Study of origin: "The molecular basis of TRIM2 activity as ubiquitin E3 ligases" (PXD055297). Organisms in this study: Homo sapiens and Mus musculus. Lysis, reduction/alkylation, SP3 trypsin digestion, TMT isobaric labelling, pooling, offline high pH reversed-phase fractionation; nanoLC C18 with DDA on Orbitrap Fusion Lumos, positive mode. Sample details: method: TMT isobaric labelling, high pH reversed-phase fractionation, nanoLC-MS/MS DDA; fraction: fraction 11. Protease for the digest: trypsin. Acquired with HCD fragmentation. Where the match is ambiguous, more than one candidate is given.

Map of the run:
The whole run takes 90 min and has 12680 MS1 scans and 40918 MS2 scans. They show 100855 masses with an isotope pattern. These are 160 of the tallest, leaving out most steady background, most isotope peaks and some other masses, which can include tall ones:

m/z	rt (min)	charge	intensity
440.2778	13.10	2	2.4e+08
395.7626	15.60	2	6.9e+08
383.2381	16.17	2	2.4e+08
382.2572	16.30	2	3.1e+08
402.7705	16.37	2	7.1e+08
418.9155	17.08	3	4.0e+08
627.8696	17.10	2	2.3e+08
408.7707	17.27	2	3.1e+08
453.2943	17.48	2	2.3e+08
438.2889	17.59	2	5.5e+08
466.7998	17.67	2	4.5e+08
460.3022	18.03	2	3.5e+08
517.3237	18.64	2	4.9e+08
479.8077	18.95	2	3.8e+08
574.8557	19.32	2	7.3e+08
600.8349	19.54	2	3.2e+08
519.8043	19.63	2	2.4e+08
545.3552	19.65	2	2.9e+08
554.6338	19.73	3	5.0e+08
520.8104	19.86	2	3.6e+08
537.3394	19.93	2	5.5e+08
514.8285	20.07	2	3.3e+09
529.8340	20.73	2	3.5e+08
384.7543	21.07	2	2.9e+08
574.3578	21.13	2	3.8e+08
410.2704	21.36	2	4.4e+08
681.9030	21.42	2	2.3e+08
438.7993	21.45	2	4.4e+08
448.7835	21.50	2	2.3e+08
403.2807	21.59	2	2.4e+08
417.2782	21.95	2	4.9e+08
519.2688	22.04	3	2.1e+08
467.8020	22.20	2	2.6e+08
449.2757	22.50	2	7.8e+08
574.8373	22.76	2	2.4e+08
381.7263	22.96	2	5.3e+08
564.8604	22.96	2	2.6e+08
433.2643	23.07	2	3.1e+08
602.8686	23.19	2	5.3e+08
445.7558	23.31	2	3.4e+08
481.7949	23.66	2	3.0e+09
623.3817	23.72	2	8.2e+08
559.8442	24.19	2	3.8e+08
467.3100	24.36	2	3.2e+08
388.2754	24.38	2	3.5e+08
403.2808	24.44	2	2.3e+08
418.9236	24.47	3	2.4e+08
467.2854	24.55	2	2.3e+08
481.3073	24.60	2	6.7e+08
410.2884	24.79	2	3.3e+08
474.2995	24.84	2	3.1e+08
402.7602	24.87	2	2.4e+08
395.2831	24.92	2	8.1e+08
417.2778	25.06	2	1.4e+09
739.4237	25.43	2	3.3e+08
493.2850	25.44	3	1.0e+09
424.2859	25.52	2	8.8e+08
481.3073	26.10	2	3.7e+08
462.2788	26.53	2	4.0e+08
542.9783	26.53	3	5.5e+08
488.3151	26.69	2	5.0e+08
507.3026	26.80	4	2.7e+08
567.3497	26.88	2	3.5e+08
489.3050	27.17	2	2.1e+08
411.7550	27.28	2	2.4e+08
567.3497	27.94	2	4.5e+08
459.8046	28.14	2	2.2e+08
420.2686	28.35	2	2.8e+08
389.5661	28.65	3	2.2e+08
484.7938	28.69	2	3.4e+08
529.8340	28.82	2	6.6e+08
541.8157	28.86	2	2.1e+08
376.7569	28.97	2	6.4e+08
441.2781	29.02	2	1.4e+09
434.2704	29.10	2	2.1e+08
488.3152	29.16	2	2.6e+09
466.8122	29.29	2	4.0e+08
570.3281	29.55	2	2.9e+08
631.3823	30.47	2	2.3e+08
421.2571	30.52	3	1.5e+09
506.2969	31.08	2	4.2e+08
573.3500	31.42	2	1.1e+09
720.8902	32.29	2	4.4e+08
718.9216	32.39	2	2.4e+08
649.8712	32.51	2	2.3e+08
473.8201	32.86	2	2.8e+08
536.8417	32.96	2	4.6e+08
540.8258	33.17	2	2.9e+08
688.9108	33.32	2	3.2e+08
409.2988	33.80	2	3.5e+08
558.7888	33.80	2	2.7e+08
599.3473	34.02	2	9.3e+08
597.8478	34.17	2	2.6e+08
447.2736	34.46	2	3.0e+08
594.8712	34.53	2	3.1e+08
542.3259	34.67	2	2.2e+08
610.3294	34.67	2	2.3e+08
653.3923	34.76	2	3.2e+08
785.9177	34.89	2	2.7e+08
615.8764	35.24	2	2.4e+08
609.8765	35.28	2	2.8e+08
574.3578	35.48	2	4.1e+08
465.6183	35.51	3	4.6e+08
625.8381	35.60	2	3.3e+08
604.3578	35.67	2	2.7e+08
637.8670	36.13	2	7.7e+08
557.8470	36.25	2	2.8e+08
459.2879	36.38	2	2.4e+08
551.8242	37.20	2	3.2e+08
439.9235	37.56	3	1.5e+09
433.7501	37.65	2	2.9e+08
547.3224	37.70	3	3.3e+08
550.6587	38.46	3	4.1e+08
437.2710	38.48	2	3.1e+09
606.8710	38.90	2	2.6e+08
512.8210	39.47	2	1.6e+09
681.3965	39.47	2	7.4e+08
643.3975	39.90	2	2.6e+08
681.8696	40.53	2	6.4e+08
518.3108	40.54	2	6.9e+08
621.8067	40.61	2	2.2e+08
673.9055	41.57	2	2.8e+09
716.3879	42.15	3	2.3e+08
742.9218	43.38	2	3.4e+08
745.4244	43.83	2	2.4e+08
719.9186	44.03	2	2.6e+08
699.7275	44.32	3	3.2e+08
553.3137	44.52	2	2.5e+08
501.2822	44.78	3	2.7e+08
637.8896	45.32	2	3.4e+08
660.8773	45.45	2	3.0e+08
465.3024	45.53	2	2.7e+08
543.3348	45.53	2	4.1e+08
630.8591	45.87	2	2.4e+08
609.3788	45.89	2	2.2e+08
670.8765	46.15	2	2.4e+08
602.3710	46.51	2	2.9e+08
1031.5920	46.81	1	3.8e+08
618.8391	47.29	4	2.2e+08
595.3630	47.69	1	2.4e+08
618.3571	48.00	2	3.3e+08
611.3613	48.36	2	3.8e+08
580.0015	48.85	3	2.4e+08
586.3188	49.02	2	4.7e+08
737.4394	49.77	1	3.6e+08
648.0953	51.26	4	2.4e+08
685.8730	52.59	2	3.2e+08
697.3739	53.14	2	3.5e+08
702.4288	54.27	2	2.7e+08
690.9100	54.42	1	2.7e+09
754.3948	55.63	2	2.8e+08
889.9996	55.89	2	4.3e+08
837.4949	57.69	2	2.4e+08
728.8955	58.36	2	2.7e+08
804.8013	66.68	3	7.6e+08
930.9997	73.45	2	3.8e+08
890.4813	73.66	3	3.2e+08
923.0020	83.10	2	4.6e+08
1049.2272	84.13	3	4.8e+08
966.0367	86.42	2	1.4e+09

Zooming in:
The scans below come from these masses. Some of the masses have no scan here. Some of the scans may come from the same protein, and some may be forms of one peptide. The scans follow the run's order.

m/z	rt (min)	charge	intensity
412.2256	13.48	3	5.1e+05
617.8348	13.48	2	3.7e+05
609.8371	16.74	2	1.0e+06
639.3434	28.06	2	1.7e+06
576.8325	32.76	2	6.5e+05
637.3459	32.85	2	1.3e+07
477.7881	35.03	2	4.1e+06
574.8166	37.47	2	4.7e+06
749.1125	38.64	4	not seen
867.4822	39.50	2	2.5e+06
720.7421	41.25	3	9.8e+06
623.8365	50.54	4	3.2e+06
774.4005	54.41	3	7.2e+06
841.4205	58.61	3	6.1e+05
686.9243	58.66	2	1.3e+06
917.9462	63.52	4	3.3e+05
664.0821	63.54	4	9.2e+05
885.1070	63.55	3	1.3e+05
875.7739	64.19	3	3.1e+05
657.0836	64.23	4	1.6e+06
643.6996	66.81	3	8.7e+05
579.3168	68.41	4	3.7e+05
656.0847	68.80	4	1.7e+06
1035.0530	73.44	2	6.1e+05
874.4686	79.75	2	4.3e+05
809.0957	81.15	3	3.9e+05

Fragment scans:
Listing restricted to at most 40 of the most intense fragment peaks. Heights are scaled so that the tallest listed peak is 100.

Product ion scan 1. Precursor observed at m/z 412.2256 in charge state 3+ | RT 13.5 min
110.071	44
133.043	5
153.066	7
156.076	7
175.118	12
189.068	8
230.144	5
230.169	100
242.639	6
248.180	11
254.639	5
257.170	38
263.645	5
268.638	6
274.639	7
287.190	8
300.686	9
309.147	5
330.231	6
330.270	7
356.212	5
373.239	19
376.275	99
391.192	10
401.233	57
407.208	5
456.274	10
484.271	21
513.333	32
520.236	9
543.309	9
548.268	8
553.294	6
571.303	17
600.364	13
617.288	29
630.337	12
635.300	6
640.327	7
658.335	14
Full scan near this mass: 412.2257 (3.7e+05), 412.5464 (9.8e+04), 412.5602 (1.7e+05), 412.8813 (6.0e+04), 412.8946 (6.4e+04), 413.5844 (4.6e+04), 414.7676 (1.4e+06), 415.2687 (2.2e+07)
Best hit: [TMT6plex]-GNM[Oxidation]SSHK[TMT6plex] (high, 99%)
Fragment matches: 110.071 = imm(H); 230.169 = intact tag; 257.170 = y2^2; 287.190 = b1; 300.686 = y3^2; 373.239 = a2; 376.275 = y1; 401.233 = b2; 484.271 = b3-64; 513.333 = y2; 548.268 = b3; 571.303 = b4-64; 600.364 = y3; 617.288 = b4-18; 635.300 = b4; 658.335 = b5-64

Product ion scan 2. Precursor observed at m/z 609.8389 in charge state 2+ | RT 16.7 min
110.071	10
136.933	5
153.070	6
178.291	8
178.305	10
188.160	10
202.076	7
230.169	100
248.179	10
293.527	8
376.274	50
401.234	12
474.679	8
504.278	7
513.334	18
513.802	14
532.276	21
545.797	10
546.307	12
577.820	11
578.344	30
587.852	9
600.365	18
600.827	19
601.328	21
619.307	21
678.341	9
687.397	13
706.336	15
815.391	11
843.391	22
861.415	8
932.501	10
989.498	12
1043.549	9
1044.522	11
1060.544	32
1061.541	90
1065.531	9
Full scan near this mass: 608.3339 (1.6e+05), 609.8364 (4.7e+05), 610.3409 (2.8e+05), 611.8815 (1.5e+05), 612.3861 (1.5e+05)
Compared with scan 1, the neutral mass is about 15.99 Da lighter. The peaks in common include that scan's b2, y1, y2 and y3. Moved by the same mass: that scan's b3 to 532.276, b4 to 619.307.
Best hit: [TMT6plex]-GNMSSHK[TMT6plex] (high, 99%)
Fragment matches: 110.071 = imm(H); 230.169 = intact tag; 376.274 = y1; 401.234 = b2; 504.278 = a3; 513.334 = y2; 532.276 = b3; 600.365 = y3; 600.827 = prec-18^2; 601.328 = prec-17^2; 619.307 = b4; 678.341 = a5; 687.397 = y4; 706.336 = b5; 843.391 = b6

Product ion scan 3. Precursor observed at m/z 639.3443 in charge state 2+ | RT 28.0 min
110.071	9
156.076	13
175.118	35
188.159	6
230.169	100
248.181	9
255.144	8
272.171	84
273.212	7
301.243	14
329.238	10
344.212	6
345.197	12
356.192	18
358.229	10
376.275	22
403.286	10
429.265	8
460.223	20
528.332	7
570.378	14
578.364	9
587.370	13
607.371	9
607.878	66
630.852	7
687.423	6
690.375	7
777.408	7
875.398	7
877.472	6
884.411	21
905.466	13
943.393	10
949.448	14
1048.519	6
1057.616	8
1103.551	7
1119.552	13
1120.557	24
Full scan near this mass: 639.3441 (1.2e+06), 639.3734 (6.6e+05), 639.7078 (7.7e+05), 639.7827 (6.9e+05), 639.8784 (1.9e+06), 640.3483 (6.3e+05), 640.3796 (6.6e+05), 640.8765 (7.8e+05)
Best hit: [TMT6plex]-VGW[Trp->Kynurenin]NSQPTR (fairly high, 85%)
Fragment matches: 175.118 = y1; 230.169 = intact tag; 301.243 = a1; 329.238 = b1; 356.192 = y3-17; 690.375 = b4; 777.408 = b5; 875.398 = y7-17; 877.472 = a6; 905.466 = b6; 949.448 = y8

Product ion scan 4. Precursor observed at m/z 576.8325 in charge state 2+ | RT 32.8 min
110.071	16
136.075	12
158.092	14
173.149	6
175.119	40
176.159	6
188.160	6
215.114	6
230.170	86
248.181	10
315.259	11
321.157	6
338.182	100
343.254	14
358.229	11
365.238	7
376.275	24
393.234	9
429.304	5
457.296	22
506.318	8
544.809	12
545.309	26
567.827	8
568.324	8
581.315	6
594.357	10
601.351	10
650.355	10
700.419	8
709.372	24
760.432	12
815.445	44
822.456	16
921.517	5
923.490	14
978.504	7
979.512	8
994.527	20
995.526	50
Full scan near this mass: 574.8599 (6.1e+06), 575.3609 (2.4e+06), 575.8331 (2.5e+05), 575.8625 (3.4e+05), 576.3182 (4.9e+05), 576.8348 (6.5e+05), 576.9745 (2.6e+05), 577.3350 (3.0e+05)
Best hit: [TMT6plex]-YTSQIVGR (high, 99%)
Fragment matches: 136.075 = imm(Y); 158.092 = y1-17; 175.119 = y1; 215.114 = y2-17; 230.170 = intact tag; 365.238 = a1; 393.234 = b1; 567.827 = prec-18^2; 568.324 = prec-17^2; 581.315 = b3; 709.372 = b4; 760.432 = y7; 822.456 = b5; 921.517 = b6

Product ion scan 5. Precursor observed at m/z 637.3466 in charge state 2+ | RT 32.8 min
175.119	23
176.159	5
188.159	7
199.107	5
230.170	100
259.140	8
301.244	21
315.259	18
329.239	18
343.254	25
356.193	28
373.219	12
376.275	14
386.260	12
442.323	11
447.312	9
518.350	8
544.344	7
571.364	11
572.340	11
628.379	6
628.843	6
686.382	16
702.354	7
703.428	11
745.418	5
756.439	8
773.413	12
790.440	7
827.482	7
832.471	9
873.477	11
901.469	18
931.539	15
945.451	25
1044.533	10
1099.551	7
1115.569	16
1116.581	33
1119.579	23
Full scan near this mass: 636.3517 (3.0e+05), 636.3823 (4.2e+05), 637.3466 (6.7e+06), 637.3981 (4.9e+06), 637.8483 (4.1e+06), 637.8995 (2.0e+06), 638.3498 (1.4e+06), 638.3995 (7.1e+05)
Against scan 3, this peptide measures about 4.00 Da lighter. Shared peaks include scan 3's b1 and y1. Shifted by that mass: that scan's b4 to 686.382, b5 to 773.413, b6 to 901.469, y8 to 945.451.
Best hit: [TMT6plex]-VGWNSQPTR (high, 99%)
Fragment matches: 175.119 = y1; 230.170 = intact tag; 259.140 = y2-17; 301.244 = a1; 329.239 = b1; 356.193 = y3-17; 373.219 = y3; 386.260 = b2; 544.344 = a3; 572.340 = b3; 686.382 = b4; 702.354 = y6; 745.418 = a5; 773.413 = b5; 873.477 = a6; 901.469 = b6; 945.451 = y8
Probable co-eluting peptide: [TMT6plex]-IVEGQAAK[TMT6plex] (2+, m/z 637.40): 376.275 = y1; 442.323 = b2; 447.312 = y2; 518.350 = y3; 571.364 = b3; 703.428 = y5; 756.439 = b5; 827.482 = b6; 832.471 = y6; 931.539 = y7

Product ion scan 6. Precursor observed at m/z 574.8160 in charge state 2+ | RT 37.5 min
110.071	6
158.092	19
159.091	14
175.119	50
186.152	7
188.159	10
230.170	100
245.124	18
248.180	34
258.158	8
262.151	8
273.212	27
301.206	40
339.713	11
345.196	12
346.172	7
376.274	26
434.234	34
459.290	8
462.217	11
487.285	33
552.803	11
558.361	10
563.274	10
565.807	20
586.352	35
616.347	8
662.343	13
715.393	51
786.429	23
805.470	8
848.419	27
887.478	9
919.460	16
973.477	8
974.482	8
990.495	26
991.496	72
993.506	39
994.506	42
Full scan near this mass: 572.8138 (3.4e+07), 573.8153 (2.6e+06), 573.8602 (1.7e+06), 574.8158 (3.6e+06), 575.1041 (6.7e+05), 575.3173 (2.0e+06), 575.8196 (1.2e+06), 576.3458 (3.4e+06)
Best hit: [TMT6plex]-AWVEATSR (high, 99%)
Fragment matches: 158.092 = y1-17; 159.091 = imm(W); 175.119 = y1; 230.170 = intact tag; 245.124 = y2-17; 262.151 = y2; 273.212 = a1; 301.206 = b1; 346.172 = y3-17; 434.234 = y4; 459.290 = a2; 487.285 = b2; 558.361 = a3; 563.274 = y5; 565.807 = prec-18^2; 586.352 = b3; 662.343 = y6; 715.393 = b4; 786.429 = b5; 848.419 = y7; 887.478 = b6

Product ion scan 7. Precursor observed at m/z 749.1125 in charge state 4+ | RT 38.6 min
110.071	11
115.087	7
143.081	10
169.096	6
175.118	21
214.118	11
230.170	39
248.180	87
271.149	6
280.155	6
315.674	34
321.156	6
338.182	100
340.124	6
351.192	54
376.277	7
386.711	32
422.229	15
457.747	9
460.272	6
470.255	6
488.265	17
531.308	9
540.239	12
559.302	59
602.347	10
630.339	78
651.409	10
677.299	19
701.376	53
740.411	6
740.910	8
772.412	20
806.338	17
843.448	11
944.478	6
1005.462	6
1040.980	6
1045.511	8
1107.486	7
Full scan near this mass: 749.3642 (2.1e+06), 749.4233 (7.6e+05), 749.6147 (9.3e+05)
Best hit: [Acetyl]-M[Oxidation]NAQLDGLSVSSSSTGSLGSAAAAAGGGGGAGLR (low, 55%); or [TMT6plex]-PTSSSSSSEDEDNPSPC[Carbamidomethyl]RPSQK[TMT6plex]R (very low, 5%)
Fragment matches for the leading candidate: 175.118 = y1; 351.192 = y9^2; 386.711 = y10^2; 422.229 = y11^2; 457.747 = y12^2; 701.376 = y9; 772.412 = y10; 843.448 = y11

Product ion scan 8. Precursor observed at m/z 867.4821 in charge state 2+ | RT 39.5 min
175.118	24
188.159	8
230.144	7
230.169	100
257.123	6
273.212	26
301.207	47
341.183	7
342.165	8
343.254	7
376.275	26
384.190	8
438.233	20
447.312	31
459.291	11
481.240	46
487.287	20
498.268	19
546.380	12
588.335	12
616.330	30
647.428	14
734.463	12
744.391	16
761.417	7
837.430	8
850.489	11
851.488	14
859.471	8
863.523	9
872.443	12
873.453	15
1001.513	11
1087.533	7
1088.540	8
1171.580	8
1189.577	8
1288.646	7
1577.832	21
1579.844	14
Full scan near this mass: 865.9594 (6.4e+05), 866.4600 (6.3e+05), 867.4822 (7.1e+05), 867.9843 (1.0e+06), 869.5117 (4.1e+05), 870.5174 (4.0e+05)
Best hit: [TMT6plex]-AWEQQQSTVAK[TMT6plex] (high, 99%)
Fragment matches: 230.169 = intact tag; 257.123 = internal QQ; 273.212 = a1; 301.207 = b1; 376.275 = y1; 447.312 = y2; 459.291 = a2; 487.287 = b2; 546.380 = y3; 588.335 = a3; 616.330 = b3; 647.428 = y4; 734.463 = y5; 744.391 = b4; 872.443 = b5; 1087.533 = b7; 1088.540 = b7 isotope

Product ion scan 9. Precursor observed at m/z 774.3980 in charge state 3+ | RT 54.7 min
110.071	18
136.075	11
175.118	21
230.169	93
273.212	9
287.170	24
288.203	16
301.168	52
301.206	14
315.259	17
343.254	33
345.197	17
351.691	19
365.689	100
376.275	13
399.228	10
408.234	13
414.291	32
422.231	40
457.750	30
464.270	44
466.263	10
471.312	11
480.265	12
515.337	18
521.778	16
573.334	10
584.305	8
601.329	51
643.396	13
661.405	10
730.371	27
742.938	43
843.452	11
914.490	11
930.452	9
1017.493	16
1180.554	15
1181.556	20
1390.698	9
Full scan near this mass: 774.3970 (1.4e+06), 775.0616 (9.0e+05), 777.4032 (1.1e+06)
Best hit: [TMT6plex]-AYHELAQVYSTNNPSELR (high, 99%)
Fragment matches: 110.071 = imm(H); 136.075 = imm(Y); 175.118 = y1; 230.169 = intact tag; 273.212 = a1; 288.203 = y2; 301.168 = b3^2; 301.206 = b1; 365.689 = b4^2; 422.231 = b5^2; 457.750 = b6^2; 464.270 = b2; 521.778 = b7^2; 573.334 = a3; 584.305 = y5-17; 601.329 = b3; 730.371 = b4; 843.452 = b5; 914.490 = b6; 1017.493 = y9; 1180.554 = y10; 1181.556 = y10 isotope

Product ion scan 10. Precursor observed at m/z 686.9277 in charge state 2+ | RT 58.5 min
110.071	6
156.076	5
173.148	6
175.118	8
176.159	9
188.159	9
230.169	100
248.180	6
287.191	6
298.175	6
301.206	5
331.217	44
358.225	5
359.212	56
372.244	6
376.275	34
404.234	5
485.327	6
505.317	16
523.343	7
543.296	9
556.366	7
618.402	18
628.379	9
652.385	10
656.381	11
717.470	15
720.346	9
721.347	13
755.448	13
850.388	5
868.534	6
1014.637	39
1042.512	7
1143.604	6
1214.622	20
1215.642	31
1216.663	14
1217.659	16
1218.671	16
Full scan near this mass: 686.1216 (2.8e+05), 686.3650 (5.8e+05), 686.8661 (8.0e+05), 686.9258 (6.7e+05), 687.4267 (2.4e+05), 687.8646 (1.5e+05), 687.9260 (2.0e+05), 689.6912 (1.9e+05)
Best hit: [TMT6plex]-EPSIVLEK[TMT6plex] (high, 99%)
Fragment matches: 230.169 = intact tag; 298.175 = internal PSI; 331.217 = a1; 359.212 = b1; 376.275 = y1; 505.317 = y2; 543.296 = b3; 618.402 = y3; 656.381 = b4; 717.470 = y4; 755.448 = b5; 868.534 = b6; 1014.637 = y7

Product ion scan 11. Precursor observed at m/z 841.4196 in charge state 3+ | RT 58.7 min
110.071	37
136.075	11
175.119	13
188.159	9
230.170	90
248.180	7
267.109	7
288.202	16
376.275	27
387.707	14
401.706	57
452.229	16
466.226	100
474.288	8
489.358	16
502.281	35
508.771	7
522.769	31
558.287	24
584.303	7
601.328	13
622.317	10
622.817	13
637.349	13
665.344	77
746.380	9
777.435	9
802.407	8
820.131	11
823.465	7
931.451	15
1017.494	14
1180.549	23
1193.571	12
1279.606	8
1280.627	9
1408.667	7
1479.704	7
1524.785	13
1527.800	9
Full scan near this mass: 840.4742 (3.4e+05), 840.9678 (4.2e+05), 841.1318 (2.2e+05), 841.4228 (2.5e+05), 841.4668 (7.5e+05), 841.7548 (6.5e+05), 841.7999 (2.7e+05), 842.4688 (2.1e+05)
Against scan 9, the neutral mass is about 201.06 Da heavier. Shared peaks include that scan's y1, y2, y9 and y10. Shifted by that mass, divided by the ion's charge: scan 9's b1 to 502.281 (b3 here), b2 to 665.344 (b4 here), b3 to 802.407 (b5 here), b3^2 to 401.706 (b5^2 here), b4 to 931.451 (b6 here).
Best hit: [TMT6plex]-SNAYHELAQVYSTNNPSELR (high, 99%)
Fragment matches: 110.071 = imm(H); 136.075 = imm(Y); 175.119 = y1; 230.170 = intact tag; 267.109 = internal HE; 288.202 = y2; 401.706 = b5^2; 466.226 = b6^2; 474.288 = a3; 502.281 = b3; 522.769 = b7^2; 558.287 = b8^2; 584.303 = y5-17; 601.328 = y5; 622.317 = b9^2; 622.817 = b9^2 isotope; 637.349 = a4; 665.344 = b4; 802.407 = b5; 931.451 = b6; 1017.494 = y9; 1180.549 = y10

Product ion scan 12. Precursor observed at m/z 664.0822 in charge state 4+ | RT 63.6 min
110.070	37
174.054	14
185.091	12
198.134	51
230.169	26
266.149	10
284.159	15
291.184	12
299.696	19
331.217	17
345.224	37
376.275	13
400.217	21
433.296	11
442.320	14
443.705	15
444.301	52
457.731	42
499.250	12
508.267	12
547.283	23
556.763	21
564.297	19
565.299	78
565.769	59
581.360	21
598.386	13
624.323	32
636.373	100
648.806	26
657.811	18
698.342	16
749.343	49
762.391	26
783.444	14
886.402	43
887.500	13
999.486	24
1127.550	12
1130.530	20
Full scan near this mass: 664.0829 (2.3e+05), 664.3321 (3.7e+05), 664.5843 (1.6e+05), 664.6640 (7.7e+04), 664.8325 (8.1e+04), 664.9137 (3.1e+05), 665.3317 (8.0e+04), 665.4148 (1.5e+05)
Best hit: [TMT6plex]-TLHW[Dioxidation]DTDPSVLQLHSDSDLGR (fairly high, 90%)
Fragment matches: 110.070 = imm(H); 185.091 = internal PS; 230.169 = intact tag; 266.149 = internal PSV-18; 284.159 = internal PSV; 291.184 = b3^2; 331.217 = b1; 345.224 = y3; 400.217 = b4^2; 443.705 = y8^2; 444.301 = b2; 457.731 = b5^2; 499.250 = b6-18^2; 547.283 = y5; 556.763 = b7-18^2; 565.769 = b7^2; 581.360 = b3; 648.806 = b9-18^2; 657.811 = b9^2; 698.342 = b10-18^2; 749.343 = y7; 762.391 = y14^2; 886.402 = y8; 999.486 = y9; 1127.550 = y10; 1130.530 = b7

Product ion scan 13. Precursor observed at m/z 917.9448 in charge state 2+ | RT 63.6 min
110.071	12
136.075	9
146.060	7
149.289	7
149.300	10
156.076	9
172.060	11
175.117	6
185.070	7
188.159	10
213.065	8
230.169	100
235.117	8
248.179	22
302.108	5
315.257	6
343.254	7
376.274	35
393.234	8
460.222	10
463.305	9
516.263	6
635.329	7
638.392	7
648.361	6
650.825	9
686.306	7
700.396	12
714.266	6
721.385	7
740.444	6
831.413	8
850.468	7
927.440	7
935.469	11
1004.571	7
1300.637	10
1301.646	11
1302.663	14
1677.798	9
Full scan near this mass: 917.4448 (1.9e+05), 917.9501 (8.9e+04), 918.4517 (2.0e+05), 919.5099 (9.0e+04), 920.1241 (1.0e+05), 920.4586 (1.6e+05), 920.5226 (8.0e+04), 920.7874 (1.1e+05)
Best hit: no peptide assigned

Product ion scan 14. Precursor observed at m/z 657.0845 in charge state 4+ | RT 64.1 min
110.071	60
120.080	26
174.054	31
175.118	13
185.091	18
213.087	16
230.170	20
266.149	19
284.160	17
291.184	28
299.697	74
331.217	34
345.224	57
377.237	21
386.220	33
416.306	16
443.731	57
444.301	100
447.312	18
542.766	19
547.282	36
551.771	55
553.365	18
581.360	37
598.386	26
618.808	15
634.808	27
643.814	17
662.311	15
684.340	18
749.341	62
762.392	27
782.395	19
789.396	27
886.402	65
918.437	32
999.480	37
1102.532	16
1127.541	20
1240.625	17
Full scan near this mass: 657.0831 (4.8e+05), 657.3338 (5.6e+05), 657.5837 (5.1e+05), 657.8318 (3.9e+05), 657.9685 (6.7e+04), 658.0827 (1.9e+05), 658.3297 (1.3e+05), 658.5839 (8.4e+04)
Relative to scan 12, this peptide measures about 27.99 Da lighter. Recurring here: that scan's b3^2, y3, y5, y7, y8, y9, y10 and y14^2. Shifted by that mass, divided by the ion's charge: scan 12's b4^2 to 386.220, b5^2 to 443.731, b7 to 1102.532, b7^2 to 551.771, b9^2 to 643.814.
Best hit: [TMT6plex]-TLHW[Trp->Kynurenin]DTDPSVLQLHSDSDLGR (fairly high, 90%)
Fragment matches: 110.071 = imm(H); 175.118 = y1; 185.091 = internal PS; 213.087 = internal DP; 230.170 = intact tag; 266.149 = internal PSV-18; 284.160 = internal PSV; 291.184 = b3^2; 331.217 = b1; 345.224 = y3; 386.220 = b4^2; 416.306 = a2; 443.731 = b5^2; 444.301 = b2; 542.766 = b7-18^2; 547.282 = y5; 551.771 = b7^2; 553.365 = a3; 581.360 = b3; 634.808 = b9-18^2; 643.814 = b9^2; 662.311 = y6; 684.340 = b10-18^2; 749.341 = y7; 762.392 = y14^2; 886.402 = y8; 999.480 = y9; 1102.532 = b7; 1127.541 = y10; 1240.625 = y11

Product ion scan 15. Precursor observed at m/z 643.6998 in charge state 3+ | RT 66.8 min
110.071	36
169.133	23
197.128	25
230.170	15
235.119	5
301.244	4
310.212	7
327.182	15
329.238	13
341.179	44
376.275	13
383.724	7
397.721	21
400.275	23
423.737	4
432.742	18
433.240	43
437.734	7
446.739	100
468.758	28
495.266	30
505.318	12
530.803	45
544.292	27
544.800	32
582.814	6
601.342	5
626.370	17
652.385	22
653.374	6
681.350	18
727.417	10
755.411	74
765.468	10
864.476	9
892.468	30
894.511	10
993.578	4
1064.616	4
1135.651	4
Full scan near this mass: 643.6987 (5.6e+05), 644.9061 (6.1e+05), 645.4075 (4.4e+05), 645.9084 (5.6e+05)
Best hit: [TMT6plex]-EANHLAAVEIFEK[TMT6plex] (high, 99%)
Fragment matches: 110.071 = imm(H); 230.170 = intact tag; 341.179 = b4^2; 376.275 = y1; 397.721 = b5^2; 433.240 = b6^2; 468.758 = b7^2; 505.318 = y2; 544.292 = b3; 582.814 = b9^2; 652.385 = y3; 681.350 = b4; 765.468 = y4; 894.511 = y5; 993.578 = y6; 1064.616 = y7; 1135.651 = y8

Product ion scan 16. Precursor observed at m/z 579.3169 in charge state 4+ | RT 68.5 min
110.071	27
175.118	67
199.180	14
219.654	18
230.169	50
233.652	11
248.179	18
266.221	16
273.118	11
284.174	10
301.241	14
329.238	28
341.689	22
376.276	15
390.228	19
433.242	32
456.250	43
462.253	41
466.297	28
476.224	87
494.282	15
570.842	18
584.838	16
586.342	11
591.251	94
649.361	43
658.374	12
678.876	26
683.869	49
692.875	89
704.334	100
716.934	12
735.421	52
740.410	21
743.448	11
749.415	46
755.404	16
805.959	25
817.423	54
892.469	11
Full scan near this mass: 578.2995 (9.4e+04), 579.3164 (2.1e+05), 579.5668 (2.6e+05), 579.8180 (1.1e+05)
Best hit: [TMT6plex]-VHTDK[TMT6plex]EESLLLDWDR (high, 99%)
Fragment matches: 110.071 = imm(H); 175.118 = y1; 230.169 = intact tag; 233.652 = b2^2; 273.118 = y2-17; 284.174 = b3^2; 301.241 = a1; 329.238 = b1; 341.689 = b4^2; 390.228 = b6^3; 433.242 = b7^3; 462.253 = b8^3; 466.297 = b2; 476.224 = y3; 584.838 = b6^2; 591.251 = y4; 649.361 = b7^2; 683.869 = b8-18^2; 692.875 = b8^2; 704.334 = y5; 740.410 = b9-18^2; 749.415 = b9^2; 805.959 = b10^2; 817.423 = y6

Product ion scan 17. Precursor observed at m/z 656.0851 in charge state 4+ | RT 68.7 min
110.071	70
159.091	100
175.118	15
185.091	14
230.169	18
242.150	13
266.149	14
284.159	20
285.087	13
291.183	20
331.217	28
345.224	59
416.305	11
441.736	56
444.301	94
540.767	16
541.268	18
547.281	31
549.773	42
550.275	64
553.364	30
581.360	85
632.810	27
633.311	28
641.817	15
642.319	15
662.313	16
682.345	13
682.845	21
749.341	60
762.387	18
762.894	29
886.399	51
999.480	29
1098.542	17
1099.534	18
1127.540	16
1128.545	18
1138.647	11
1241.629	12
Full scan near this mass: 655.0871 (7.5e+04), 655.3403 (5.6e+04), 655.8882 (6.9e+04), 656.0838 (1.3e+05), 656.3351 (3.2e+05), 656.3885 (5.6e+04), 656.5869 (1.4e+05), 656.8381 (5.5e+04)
Relative to scan 14, the neutral mass is about 4.00 Da lighter. The peaks in common include that scan's y3, y5, y6, y7, y8, y9, y10 and y14^2. Shifted by that mass, divided by the ion's charge: scan 14's b5^2 to 441.736, b7 to 1098.542, b7^2 to 549.773, b9^2 to 641.817.
Best hit: [TMT6plex]-TLHWDTDPSVLQLHSDSDLGR (high, 99%)
Fragment matches: 110.071 = imm(H); 159.091 = imm(W); 175.118 = y1; 185.091 = internal PS; 230.169 = intact tag; 242.150 = internal LQ; 266.149 = internal PSV-18; 284.159 = internal PSV; 291.183 = b3^2; 331.217 = b1; 345.224 = y3; 416.305 = a2; 441.736 = b5^2; 444.301 = b2; 540.767 = b7-18^2; 541.268 = b7-18^2 isotope; 547.281 = y5; 549.773 = b7^2; 553.364 = a3; 581.360 = b3; 632.810 = b9-18^2; 633.311 = b9-18^2 isotope; 641.817 = b9^2; 642.319 = b9^2 isotope; 662.313 = y6; 682.345 = b10-18^2; 749.341 = y7; 762.387 = y14^2; 762.894 = y14^2 isotope; 886.399 = y8; 999.480 = y9; 1098.542 = b7; 1127.540 = y10; 1128.545 = y10 isotope

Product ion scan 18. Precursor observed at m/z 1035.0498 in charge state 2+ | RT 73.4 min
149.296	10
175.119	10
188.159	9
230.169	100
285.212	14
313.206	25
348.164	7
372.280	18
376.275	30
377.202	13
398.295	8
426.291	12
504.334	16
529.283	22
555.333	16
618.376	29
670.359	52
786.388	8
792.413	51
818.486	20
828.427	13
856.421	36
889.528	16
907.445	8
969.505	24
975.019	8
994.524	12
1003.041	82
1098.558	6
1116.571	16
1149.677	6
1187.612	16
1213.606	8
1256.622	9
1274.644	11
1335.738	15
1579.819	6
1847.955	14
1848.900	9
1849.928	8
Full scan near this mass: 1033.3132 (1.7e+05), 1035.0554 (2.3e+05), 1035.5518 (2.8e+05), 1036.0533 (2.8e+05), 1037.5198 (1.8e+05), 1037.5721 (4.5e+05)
Best hit: [TMT6plex]-M[Oxidation]IEDGEIFASINQK[TMT6plex] (high, 99%)
Fragment matches: 230.169 = intact tag; 376.275 = y1; 377.202 = b1; 426.291 = b2-64; 504.334 = y2; 555.333 = b3-64; 618.376 = y3; 670.359 = b4-64; 818.486 = y5; 856.421 = b6-64; 889.528 = y6; 969.505 = b7-64; 1116.571 = b8-64; 1149.677 = y8; 1187.612 = b9-64; 1274.644 = b10-64; 1335.738 = y10; 1579.819 = y12

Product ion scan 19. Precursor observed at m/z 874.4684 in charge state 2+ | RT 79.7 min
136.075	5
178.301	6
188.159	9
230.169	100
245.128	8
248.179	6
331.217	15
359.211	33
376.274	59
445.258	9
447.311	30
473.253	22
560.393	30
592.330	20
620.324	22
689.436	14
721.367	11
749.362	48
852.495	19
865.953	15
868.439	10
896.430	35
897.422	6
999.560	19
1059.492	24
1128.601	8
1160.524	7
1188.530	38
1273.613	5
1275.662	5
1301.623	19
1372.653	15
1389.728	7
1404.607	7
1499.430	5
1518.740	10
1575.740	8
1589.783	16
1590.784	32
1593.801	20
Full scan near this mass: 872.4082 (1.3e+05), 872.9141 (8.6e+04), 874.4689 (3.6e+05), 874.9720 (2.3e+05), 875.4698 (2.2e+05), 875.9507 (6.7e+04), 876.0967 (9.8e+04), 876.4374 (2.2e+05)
Best hit: [TMT6plex]-ENFEFYELAK[TMT6plex] (high, 99%)
Fragment matches: 136.075 = imm(Y); 230.169 = intact tag; 331.217 = a1; 359.211 = b1; 376.274 = y1; 445.258 = a2; 447.311 = y2; 473.253 = b2; 560.393 = y3; 592.330 = a3; 620.324 = b3; 689.436 = y4; 721.367 = a4; 749.362 = b4; 852.495 = y5; 865.953 = prec-17^2; 868.439 = a5; 896.430 = b5; 999.560 = y6; 1059.492 = b6; 1128.601 = y7; 1188.530 = b7; 1275.662 = y8; 1301.623 = b8; 1372.653 = b9; 1389.728 = y9

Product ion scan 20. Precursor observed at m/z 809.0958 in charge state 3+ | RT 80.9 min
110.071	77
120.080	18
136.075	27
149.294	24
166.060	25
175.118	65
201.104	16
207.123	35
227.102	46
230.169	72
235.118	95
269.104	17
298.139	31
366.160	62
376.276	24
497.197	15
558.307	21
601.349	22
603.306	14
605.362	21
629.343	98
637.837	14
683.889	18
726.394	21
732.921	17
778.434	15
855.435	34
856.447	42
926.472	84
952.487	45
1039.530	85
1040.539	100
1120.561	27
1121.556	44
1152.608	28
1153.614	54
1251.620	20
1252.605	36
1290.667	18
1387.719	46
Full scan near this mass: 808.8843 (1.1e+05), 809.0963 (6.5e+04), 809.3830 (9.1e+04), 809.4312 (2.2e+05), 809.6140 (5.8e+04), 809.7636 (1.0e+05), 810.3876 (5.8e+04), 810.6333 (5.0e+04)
Best hit: [TMT6plex]-AEQAPEALPHLSPEALGYFR (fairly high, 90%)
Fragment matches: 110.071 = imm(H); 120.080 = imm(F); 136.075 = imm(Y); 175.118 = y1; 230.169 = intact tag; 298.139 = internal APE; 558.307 = b3; 601.349 = a4; 629.343 = b4; 726.394 = b5; 855.435 = b6; 926.472 = b7; 952.487 = y8; 1039.530 = y9; 1040.539 = y9 isotope; 1152.608 = y10

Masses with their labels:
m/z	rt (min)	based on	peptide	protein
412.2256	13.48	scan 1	[TMT6plex]-GNM[Oxidation]SSHK[TMT6plex]	Top3b
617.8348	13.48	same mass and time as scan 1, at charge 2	[TMT6plex]-GNM[Oxidation]SSHK[TMT6plex]	Top3b
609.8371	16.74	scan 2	[TMT6plex]-GNMSSHK[TMT6plex]	Top3b
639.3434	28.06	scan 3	[TMT6plex]-VGW[Trp->Kynurenin]NSQPTR	Acad8
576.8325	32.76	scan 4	[TMT6plex]-YTSQIVGR	Cops3
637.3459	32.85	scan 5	[TMT6plex]-VGWNSQPTR	Acad8
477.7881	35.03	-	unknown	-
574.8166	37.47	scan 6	[TMT6plex]-AWVEATSR	Top3b
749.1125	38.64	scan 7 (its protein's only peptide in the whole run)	[Acetyl]-M[Oxidation]NAQLDGLSVSSSSTGSLGSAAAAAGGGGGAGLR (uncertain)	Whrn, if the peptide is right (rests on one peptide)
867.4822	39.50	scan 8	[TMT6plex]-AWEQQQSTVAK[TMT6plex]	Nop9
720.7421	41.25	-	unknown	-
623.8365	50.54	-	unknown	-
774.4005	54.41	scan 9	[TMT6plex]-AYHELAQVYSTNNPSELR	Cops3
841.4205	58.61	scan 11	[TMT6plex]-SNAYHELAQVYSTNNPSELR	Cops3
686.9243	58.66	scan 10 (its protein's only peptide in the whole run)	[TMT6plex]-EPSIVLEK[TMT6plex]	Tbc1d13 (rests on one peptide)
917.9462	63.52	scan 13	unknown	-
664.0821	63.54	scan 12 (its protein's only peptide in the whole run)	[TMT6plex]-TLHW[Dioxidation]DTDPSVLQLHSDSDLGR	Dync1i2 (rests on one peptide)
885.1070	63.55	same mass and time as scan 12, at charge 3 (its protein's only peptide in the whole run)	[TMT6plex]-TLHW[Dioxidation]DTDPSVLQLHSDSDLGR	Dync1i2 (rests on one peptide)
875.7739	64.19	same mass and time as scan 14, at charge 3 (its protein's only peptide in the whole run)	[TMT6plex]-TLHW[Trp->Kynurenin]DTDPSVLQLHSDSDLGR	Dync1i2 (rests on one peptide)
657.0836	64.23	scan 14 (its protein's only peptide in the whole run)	[TMT6plex]-TLHW[Trp->Kynurenin]DTDPSVLQLHSDSDLGR	Dync1i2 (rests on one peptide)
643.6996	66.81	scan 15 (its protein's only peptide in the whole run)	[TMT6plex]-EANHLAAVEIFEK[TMT6plex]	N4bp2 (rests on one peptide)
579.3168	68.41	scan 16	[TMT6plex]-VHTDK[TMT6plex]EESLLLDWDR	Top3b
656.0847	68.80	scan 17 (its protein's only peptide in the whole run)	[TMT6plex]-TLHWDTDPSVLQLHSDSDLGR	Dync1i2 (rests on one peptide)
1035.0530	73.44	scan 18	[TMT6plex]-M[Oxidation]IEDGEIFASINQK[TMT6plex]	Cops3
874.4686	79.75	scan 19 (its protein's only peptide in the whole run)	[TMT6plex]-ENFEFYELAK[TMT6plex]	Npas3 (rests on one peptide)
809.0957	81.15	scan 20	[TMT6plex]-AEQAPEALPHLSPEALGYFR	Nop9

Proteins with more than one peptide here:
- Scans 1, 2, 6 and 16: 3 peptides of DNA topoisomerase 3-beta-1 (Top3b, Q9Z321). These scans cover residues 24-30, 247-261 and 283-290 of its 862 residues.
- Scans 4, 9, 11 and 18: 4 peptides of COP9 signalosome complex subunit 3 (Cops3, O88543). These scans cover residues 244-251, 257-276 and 341-354 of its 423 residues.
- Scans 8 and 20: 2 peptides of Nucleolar protein 9 (Nop9, Q8BMC4). These scans cover residues 47-66 and 615-625 of its 636 residues.